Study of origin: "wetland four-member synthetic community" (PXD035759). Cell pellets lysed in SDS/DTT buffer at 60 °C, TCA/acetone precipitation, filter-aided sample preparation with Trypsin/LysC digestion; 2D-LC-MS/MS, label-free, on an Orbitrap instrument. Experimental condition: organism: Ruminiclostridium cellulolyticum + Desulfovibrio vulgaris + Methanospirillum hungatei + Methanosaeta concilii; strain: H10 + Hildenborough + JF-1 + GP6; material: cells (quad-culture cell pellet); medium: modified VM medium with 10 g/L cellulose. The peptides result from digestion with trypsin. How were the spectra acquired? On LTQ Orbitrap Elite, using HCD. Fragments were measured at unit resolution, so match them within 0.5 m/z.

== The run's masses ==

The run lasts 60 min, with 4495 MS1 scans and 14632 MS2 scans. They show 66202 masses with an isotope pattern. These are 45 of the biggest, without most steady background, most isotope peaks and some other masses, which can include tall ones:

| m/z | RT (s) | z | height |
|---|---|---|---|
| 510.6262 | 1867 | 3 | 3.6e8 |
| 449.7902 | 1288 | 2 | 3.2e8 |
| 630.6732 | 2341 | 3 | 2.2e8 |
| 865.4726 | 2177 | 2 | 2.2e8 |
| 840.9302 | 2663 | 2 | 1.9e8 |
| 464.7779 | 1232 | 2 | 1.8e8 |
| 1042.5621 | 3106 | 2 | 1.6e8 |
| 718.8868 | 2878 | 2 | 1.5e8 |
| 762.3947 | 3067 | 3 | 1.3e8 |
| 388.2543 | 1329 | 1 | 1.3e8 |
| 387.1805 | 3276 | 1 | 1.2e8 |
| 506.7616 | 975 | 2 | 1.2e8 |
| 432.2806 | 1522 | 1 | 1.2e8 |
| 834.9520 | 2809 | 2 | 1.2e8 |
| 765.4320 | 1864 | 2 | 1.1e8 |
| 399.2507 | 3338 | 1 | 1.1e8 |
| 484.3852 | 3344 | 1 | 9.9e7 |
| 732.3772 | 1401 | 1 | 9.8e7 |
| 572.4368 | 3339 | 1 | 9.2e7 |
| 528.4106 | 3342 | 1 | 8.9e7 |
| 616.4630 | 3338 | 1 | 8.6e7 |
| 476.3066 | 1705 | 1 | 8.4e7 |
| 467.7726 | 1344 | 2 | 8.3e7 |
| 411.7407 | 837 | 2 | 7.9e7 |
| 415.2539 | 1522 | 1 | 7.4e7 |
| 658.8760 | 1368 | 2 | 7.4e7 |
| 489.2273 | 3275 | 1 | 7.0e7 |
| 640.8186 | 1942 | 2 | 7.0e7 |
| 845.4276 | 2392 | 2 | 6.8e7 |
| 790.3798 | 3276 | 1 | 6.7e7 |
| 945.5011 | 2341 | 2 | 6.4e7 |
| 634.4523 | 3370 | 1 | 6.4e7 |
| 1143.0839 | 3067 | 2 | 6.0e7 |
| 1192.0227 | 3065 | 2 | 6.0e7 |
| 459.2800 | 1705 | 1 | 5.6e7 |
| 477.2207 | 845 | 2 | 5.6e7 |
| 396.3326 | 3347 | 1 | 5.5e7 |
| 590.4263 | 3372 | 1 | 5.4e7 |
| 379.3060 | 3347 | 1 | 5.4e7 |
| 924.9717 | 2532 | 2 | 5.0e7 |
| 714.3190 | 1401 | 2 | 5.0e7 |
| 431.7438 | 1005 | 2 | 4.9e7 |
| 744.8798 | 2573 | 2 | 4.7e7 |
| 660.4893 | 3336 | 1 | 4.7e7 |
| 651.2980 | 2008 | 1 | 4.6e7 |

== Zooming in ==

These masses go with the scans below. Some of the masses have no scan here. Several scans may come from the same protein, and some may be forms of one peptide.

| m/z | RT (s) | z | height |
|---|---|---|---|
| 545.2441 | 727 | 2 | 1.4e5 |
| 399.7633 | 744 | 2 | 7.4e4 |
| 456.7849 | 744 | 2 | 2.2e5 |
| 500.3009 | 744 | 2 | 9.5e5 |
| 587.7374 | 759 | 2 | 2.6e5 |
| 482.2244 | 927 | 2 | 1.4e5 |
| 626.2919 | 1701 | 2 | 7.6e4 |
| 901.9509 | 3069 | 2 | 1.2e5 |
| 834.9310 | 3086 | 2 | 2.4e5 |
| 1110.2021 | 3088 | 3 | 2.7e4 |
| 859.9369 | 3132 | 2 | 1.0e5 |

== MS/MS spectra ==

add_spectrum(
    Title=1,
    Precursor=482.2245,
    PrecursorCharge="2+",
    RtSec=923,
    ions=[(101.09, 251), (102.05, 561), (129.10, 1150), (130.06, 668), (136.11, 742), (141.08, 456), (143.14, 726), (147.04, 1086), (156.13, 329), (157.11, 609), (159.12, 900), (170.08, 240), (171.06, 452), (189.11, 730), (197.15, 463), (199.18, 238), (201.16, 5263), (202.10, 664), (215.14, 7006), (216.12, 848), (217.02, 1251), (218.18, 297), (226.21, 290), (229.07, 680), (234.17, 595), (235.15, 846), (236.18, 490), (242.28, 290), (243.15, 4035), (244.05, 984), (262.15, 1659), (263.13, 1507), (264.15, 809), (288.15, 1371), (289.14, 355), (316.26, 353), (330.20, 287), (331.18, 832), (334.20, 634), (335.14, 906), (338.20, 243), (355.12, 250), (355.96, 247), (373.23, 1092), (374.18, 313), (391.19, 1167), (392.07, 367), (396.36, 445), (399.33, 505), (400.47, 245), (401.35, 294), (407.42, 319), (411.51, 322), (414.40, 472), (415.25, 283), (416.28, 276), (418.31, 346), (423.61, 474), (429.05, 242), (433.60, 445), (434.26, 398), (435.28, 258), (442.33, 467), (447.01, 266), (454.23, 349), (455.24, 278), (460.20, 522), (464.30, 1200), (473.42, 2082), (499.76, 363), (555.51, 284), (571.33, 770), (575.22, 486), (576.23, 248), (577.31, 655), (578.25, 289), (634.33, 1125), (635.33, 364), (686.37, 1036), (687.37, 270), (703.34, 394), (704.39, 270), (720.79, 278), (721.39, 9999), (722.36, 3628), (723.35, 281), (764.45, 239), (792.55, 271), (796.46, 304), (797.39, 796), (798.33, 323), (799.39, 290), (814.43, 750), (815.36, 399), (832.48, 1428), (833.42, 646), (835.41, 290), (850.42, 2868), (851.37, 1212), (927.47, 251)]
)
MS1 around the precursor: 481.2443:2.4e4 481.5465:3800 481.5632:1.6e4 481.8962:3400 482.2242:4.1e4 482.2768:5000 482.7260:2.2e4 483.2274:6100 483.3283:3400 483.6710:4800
Peptide: LESGWEDK
How sure: almost certain
From: ABC transporter related (Ccel_1180, B8I037)
Ions assigned:
  721.39 y6
  215.14 a2
  243.15 b2
  722.36 y6 isotope
  850.42 y7
  473.42 precursor-H2O++
  262.15 y2
  851.37 y7 isotope
  391.19 y3
  129.10 y1-H2O
  634.33 y5
  373.23 y3-H2O
  147.04 y1
  159.12 W immonium
  577.31 y4
  703.34 y6-H2O
  392.07 y3 isotope
  635.33 y5 isotope
  578.25 y4 isotope
  330.20 b3

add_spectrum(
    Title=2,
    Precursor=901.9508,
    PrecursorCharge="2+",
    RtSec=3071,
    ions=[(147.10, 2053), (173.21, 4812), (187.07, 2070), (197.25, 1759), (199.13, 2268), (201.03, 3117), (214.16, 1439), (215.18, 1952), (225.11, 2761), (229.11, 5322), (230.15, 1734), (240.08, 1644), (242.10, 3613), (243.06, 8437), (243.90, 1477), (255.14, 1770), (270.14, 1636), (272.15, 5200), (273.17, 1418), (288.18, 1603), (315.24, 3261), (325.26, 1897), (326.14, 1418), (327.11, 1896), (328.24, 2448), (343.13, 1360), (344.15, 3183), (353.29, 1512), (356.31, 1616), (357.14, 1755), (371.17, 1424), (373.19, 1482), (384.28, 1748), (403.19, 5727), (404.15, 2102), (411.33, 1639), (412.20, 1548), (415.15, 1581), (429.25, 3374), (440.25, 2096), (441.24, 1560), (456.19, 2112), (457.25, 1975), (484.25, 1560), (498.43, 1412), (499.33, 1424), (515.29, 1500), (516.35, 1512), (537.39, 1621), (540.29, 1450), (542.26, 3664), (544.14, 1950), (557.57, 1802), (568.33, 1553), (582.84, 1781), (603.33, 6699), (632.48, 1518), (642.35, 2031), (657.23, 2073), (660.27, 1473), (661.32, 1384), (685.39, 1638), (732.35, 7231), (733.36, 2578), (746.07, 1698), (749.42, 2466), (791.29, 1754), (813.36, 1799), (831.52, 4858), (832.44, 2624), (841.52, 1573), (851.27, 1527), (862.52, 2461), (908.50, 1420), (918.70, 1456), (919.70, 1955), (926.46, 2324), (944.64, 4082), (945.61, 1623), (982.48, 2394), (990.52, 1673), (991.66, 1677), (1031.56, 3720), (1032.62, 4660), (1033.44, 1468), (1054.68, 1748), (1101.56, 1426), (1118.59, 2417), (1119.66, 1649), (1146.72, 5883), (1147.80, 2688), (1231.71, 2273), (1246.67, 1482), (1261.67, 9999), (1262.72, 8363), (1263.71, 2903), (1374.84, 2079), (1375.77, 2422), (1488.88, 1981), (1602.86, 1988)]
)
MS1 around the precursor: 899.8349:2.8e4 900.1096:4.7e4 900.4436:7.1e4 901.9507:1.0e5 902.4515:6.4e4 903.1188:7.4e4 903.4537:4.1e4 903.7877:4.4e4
Peptide: SINNLDDSLVESIMPR
How sure: almost certain
From: Endonuclease MutS2 (mutS2, B8I1Z8)
Ions assigned:
  1261.67 y11
  1262.72 y11 isotope
  732.35 y6
  603.33 y5
  1146.72 y10
  403.19 y3
  272.15 y2
  831.52 y7
  173.21 a2
  944.64 y8
  1031.56 y9
  542.26 b5
  429.25 b4
  315.24 b3
  201.03 b2
  1147.80 y10 isotope
  832.44 y7 isotope
  733.36 y6 isotope
  404.15 y3 isotope
  657.23 b6
  1602.86 y14
  1488.88 y13
  255.14 y2-NH3
  945.61 y8 isotope
  516.35 y4 or y9++

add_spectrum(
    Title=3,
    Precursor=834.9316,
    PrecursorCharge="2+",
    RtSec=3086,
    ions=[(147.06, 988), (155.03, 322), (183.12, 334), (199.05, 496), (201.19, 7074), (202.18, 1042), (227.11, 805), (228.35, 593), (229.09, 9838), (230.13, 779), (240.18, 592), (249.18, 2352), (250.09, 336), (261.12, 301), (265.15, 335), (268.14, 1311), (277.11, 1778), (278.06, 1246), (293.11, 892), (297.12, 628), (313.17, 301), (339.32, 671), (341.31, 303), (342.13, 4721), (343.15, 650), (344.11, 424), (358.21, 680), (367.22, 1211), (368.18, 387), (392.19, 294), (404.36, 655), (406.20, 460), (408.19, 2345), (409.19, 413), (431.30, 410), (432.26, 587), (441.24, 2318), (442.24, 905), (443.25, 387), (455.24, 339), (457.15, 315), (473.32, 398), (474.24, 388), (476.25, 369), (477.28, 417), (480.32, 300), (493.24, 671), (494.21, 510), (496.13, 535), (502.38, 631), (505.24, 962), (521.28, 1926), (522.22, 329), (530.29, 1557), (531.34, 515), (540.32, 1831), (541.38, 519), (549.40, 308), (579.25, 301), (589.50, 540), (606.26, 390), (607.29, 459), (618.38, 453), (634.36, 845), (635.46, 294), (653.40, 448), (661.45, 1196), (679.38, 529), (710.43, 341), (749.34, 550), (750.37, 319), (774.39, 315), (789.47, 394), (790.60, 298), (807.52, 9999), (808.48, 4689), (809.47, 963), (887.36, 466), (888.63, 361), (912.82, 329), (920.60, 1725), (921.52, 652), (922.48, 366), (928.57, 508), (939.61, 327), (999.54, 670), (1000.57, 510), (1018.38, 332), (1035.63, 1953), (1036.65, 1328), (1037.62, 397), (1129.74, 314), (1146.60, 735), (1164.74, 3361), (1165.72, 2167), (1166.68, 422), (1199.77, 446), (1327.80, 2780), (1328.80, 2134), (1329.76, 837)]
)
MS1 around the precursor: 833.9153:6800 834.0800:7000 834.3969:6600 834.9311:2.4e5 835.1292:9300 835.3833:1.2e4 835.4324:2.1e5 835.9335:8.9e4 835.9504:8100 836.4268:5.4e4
Peptide: DILYEDIPGIVYMK
How sure: almost certain
From: Radical SAM domain protein (Ccel_0968, B8I970)
Ions assigned:
  807.52 y7
  229.09 b2
  201.19 a2
  342.13 b3
  808.48 y7 isotope
  1164.74 y10
  1327.80 y11
  441.24 y3
  1165.72 y10 isotope
  1328.80 y11 isotope
  1035.63 y9
  540.32 y4
  920.60 y8
  1036.65 y9 isotope
  147.06 y1
  505.24 b4
  442.24 y3 isotope
  634.36 b5
  1146.60 y10-H2O
  921.52 y8 isotope
  749.34 b6
  541.38 y4 isotope
  653.40 y5
  477.28 a4
  606.26 a5
  710.43 y6
  750.37 b6 isotope
  1129.74 b10
  261.12 y2-NH3

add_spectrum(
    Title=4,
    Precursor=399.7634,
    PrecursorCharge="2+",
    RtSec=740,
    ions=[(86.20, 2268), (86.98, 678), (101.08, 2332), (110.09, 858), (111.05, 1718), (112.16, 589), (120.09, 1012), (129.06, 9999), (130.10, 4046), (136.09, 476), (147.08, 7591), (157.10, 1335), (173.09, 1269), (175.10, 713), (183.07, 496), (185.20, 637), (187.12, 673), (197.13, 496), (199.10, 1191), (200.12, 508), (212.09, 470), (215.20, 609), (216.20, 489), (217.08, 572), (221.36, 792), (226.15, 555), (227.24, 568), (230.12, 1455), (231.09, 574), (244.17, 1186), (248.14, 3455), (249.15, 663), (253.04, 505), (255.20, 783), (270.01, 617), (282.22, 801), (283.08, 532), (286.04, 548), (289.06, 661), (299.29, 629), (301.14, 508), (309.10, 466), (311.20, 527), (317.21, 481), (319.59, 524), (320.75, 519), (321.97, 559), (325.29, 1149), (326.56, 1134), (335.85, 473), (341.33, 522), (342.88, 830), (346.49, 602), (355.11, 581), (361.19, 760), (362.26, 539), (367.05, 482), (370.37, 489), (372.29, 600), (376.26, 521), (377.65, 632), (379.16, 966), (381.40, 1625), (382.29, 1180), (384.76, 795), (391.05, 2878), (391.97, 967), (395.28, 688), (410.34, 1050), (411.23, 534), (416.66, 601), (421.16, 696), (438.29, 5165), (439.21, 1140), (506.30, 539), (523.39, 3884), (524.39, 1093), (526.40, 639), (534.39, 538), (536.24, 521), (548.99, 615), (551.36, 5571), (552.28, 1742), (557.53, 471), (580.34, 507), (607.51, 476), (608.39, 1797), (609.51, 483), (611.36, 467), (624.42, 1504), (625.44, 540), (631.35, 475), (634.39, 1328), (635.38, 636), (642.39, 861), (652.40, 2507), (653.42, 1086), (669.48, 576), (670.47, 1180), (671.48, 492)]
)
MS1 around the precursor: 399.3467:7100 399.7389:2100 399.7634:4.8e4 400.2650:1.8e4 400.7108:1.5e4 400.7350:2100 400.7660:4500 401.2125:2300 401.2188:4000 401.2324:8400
Peptide: RPALLTK
How sure: almost certain
From: Large ribosomal subunit protein uL22 (rplV, B8I7Y4)
Ions assigned:
  129.06 a1
  147.08 y1
  551.36 b5
  438.29 b4
  248.14 y2
  391.05 precursor-H2O++
  652.40 b6
  86.20 L/I immonium
  552.28 b5 isotope
  624.42 y6-H2O or a6
  230.12 y2-H2O
  634.39 b6-H2O
  325.29 b3
  439.21 b4 isotope
  653.42 b6 isotope
  642.39 y6
  361.19 y3
  226.15 a2

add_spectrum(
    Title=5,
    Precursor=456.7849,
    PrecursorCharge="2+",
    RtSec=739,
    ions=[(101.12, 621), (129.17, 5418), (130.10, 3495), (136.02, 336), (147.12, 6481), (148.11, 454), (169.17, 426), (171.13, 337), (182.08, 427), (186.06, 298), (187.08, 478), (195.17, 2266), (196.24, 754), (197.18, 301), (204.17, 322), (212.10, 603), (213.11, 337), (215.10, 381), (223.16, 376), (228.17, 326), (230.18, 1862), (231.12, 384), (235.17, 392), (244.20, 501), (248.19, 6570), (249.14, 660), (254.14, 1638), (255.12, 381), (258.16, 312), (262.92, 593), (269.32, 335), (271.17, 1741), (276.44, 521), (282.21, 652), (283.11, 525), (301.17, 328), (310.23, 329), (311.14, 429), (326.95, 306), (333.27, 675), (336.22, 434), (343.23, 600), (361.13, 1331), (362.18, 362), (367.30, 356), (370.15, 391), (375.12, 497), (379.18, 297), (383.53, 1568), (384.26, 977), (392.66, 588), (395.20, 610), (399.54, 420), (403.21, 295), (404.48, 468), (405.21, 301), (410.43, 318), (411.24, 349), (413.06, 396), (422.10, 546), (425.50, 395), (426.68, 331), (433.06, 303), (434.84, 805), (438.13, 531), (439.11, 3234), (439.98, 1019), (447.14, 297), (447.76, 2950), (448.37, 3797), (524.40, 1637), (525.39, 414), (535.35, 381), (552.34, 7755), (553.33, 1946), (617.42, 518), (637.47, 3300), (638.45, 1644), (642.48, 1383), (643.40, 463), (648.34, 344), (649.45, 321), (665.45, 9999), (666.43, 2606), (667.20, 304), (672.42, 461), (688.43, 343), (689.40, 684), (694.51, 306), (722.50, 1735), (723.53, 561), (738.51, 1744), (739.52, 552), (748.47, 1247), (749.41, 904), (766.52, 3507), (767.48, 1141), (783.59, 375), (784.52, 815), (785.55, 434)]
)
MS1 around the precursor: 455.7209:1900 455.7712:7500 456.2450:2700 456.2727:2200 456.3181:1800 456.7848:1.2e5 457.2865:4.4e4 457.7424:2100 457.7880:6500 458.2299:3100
Relative to scan 4, this peptide measures about 114.04 Da heavier. The two peak together, so the shorter may have broken off the longer in the ion source. Recurring here: scan 4's y1, y2, y3 and y6. Shifted by that mass: scan 4's b3 to 439.11 (b4 here), b4 to 552.34 (b5 here), b5 to 665.45 (b6 here), b6 to 766.52 (b7 here).
Peptide: NRPALLTK
How sure: almost certain
From: Large ribosomal subunit protein uL22 (rplV, B8I7Y4)
Ions assigned:
  665.45 b6
  552.34 b5
  248.19 y2
  147.12 y1
  129.17 y1-H2O
  766.52 b7
  439.11 b4
  447.76 precursor-H2O++
  666.43 b6 isotope
  553.33 b5 isotope
  230.18 y2-H2O
  738.51 a7
  271.17 b2
  254.14 b2-NH3
  642.48 y6
  361.13 y3
  748.47 b7-H2O
  767.48 b7 isotope
  439.98 b4 isotope
  343.23 y3-H2O
  643.40 y6 isotope
  535.35 b5-NH3
  362.18 y3 isotope

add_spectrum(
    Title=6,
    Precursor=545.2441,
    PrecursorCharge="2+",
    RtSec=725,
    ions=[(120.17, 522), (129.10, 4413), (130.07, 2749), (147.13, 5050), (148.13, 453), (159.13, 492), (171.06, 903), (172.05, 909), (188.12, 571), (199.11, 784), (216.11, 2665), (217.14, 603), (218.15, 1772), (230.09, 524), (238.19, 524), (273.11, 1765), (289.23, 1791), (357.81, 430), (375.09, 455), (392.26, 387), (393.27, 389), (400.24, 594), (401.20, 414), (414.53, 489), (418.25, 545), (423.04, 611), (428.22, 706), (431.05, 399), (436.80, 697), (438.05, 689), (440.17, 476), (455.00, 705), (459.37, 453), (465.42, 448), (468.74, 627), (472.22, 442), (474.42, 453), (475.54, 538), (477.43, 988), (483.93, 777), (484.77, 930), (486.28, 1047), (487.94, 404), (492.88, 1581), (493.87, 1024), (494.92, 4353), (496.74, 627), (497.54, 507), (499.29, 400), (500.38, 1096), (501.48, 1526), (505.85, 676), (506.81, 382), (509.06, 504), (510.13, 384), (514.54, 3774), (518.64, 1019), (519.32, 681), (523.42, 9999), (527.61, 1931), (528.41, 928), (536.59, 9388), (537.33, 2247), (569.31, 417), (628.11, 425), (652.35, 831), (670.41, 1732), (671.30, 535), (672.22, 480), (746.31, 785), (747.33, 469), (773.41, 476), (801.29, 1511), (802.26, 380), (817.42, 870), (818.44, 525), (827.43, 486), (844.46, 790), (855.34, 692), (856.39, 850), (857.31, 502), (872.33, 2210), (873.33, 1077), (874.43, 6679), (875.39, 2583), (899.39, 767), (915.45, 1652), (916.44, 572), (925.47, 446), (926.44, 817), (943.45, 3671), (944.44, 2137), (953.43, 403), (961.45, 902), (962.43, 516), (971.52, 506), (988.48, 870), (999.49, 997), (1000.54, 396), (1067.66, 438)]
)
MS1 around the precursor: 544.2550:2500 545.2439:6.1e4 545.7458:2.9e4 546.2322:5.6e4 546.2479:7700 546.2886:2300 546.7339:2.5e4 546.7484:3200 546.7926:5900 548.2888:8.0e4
Peptide: unidentified

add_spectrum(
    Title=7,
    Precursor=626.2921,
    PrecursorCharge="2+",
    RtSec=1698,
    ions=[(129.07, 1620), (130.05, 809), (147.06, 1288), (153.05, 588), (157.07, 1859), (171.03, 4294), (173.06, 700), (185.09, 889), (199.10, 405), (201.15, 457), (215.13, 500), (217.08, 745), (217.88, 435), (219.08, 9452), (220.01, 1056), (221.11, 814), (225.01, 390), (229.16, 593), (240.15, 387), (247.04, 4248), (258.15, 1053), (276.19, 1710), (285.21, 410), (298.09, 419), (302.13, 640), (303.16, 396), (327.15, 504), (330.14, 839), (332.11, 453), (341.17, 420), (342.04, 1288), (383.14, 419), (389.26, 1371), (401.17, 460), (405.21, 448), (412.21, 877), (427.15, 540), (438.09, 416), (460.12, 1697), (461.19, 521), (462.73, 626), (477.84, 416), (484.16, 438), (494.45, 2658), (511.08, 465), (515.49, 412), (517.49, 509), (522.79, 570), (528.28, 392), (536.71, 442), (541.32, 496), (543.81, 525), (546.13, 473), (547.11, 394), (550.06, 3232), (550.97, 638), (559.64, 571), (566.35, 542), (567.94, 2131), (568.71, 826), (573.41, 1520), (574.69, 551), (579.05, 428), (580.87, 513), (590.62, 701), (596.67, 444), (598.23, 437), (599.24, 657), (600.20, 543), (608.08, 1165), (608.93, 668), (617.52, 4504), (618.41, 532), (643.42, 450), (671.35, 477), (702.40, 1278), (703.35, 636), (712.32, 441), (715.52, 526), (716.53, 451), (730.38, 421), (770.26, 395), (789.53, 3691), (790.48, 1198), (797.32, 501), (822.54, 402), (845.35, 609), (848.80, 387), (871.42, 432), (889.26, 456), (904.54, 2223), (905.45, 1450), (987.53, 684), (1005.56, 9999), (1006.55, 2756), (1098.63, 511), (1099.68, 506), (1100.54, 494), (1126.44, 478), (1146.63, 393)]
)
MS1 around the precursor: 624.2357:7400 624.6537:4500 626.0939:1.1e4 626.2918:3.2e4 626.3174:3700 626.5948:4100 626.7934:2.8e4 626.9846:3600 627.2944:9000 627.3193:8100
Peptide: DMTDSELAIEK
How sure: almost certain
From: Thiamine diphosphokinase (Ccel_1538, B8I264)
Ions assigned:
  1005.56 y9
  219.08 a2
  617.52 precursor-H2O++
  247.04 b2
  789.53 y7
  550.06 b5
  1006.55 y9 isotope
  494.45 y9-H2O++
  904.54 y8
  276.19 y2
  460.12 y4
  129.07 y1-H2O
  573.41 y5
  905.45 y8 isotope
  389.26 y3
  147.06 y1
  702.40 y6
  790.48 y7 isotope
  258.15 y2-H2O
  330.14 b3-H2O
  987.53 y9-H2O
  550.97 b5 isotope
  703.35 y6 isotope
  845.35 b8-H2O
  229.16 b2-H2O
  461.19 y4 isotope

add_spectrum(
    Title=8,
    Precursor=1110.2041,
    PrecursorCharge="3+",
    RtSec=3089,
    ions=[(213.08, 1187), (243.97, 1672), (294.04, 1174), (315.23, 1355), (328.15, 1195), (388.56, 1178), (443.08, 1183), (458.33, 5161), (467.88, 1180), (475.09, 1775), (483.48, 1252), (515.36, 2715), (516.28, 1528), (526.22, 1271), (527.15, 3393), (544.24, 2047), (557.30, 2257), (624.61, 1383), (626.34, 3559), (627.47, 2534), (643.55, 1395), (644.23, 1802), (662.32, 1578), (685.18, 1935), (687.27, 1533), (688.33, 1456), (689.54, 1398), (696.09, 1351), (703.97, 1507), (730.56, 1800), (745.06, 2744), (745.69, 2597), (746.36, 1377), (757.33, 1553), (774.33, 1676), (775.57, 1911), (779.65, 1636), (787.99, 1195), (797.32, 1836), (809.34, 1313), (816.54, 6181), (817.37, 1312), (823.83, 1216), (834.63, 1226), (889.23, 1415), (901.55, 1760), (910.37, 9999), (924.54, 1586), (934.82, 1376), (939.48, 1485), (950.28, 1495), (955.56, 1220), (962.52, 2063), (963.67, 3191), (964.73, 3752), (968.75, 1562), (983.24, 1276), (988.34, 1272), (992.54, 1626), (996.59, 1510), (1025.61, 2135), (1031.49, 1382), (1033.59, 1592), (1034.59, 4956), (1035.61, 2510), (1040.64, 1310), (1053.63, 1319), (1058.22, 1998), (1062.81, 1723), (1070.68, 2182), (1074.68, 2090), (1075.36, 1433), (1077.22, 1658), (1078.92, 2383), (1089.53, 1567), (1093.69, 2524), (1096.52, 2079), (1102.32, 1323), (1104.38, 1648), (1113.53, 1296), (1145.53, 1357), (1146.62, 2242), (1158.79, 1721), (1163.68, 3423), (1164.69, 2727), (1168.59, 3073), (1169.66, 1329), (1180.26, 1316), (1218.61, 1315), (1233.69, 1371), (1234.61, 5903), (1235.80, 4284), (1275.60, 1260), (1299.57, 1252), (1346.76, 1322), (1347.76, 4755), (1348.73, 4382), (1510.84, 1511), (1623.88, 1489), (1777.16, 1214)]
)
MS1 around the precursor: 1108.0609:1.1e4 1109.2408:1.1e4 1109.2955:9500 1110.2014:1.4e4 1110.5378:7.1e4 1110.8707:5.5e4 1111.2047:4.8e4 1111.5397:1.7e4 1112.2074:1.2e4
Peptide: SAEANAVNNNSLNYENLYIAEAFATQ(deam)GPTLK
How sure: highly likely
From: Large ribosomal subunit protein uL22 (rplV, B8I7Y4)
Ions assigned:
  910.37 b17++
  816.54 y8
  1234.61 y12
  458.33 y4
  1034.59 y10
  1347.76 y13
  1348.73 y13 isotope
  1235.80 y12 isotope
  626.34 b7-NH3 or y6-H2O
  1163.68 y11
  527.15 b6-NH3
  963.67 y9
  1168.59 b12-NH3
  1164.69 y11 isotope
  515.36 y5
  1035.61 y10 isotope
  1146.62 y11-NH3
  1074.68 b20-H2O++
  544.24 b6
  1104.38 precursor-H2O+++
  757.33 b8
  1510.84 y14
  1623.88 y15
  1169.66 b12-NH3 isotope
  817.37 y8 isotope
  526.22 b6-H2O
  1299.57 b13

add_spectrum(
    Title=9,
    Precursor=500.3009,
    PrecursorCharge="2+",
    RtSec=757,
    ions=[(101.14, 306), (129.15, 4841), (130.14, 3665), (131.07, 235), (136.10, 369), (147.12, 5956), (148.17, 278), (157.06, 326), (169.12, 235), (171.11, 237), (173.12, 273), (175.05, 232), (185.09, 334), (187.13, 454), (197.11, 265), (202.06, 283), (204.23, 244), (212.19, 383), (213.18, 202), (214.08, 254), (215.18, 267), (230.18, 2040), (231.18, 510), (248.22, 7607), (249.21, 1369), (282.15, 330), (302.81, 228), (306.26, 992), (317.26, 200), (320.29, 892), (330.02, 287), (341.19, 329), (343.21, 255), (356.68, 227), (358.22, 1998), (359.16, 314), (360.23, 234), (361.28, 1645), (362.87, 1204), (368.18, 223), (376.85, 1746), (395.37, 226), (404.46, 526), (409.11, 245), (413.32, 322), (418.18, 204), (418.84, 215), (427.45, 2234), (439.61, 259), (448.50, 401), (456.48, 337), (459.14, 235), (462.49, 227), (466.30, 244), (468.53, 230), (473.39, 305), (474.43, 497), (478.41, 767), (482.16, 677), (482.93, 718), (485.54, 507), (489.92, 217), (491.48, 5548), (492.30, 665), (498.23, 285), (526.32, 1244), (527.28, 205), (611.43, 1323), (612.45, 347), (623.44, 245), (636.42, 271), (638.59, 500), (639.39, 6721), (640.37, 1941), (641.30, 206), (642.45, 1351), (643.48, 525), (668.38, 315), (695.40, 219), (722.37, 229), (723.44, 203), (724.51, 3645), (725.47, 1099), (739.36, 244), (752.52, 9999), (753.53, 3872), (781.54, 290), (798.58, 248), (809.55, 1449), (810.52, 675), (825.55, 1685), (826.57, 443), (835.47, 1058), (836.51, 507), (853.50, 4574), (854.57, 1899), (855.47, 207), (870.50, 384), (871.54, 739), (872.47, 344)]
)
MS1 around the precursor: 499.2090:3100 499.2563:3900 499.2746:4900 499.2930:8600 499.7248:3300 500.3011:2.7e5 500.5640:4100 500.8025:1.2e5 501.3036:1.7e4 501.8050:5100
Relative to scan 5, the neutral mass is about 87.03 Da heavier. The two peak together, so the shorter may have broken off the longer in the ion source. Recurring here: scan 5's y1, y2, y3 and y6. Shifted by that mass: that scan's b2 to 358.22 (b3 here), b4 to 526.32 (b5 here), b5 to 639.39 (b6 here), b6 to 752.52 (b7 here), b7 to 853.50 (b8 here).
Peptide: SNRPALLTK
How sure: almost certain
From: Large ribosomal subunit protein uL22 (rplV, B8I7Y4)
Ions assigned:
  752.52 b7
  248.22 y2
  639.39 b6
  147.12 y1
  491.48 precursor-H2O++
  129.15 y1-H2O
  853.50 b8
  753.53 b7 isotope
  427.45 b8++
  230.18 y2-H2O
  358.22 b3
  640.37 b6 isotope
  854.57 b8 isotope
  376.85 b7++
  825.55 a8
  361.28 y3
  642.45 y6
  611.43 a6
  526.32 b5
  835.47 b8-H2O
  320.29 b6++
  643.48 y6 isotope
  474.43 y4
  185.09 b2-NH3
  341.19 b3-NH3
  359.16 b3 isotope
  781.54 y7-NH3
  202.06 b2
  798.58 y7
  527.28 b5 isotope

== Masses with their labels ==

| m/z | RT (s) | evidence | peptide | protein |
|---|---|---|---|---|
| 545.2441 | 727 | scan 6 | unlabelled | - |
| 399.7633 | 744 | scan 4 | RPALLTK | rplV |
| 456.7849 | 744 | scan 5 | NRPALLTK | rplV |
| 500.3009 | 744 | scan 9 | SNRPALLTK | rplV |
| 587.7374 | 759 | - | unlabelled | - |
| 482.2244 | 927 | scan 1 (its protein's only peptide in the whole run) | LESGWEDK | ABC transporter related (B8I037) (rests on one peptide) |
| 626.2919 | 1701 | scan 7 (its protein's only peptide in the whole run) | DMTDSELAIEK | Thiamine diphosphokinase (B8I264) (rests on one peptide) |
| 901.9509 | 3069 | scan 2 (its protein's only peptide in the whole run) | SINNLDDSLVESIMPR | mutS2 (rests on one peptide) |
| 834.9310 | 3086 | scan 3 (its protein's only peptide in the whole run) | DILYEDIPGIVYMK | Radical SAM domain protein (B8I970) (rests on one peptide) |
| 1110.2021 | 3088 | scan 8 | SAEANAVNNNSLNYENLYIAEAFATQ(deam)GPTLK | rplV |
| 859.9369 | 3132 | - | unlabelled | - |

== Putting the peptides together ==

- Scans 4, 5, 8 and 9: 4 peptides of Large ribosomal subunit protein uL22 (rplV, B8I7Y4). These scans cover residues 29-37 and 100-130 of its 158 residues.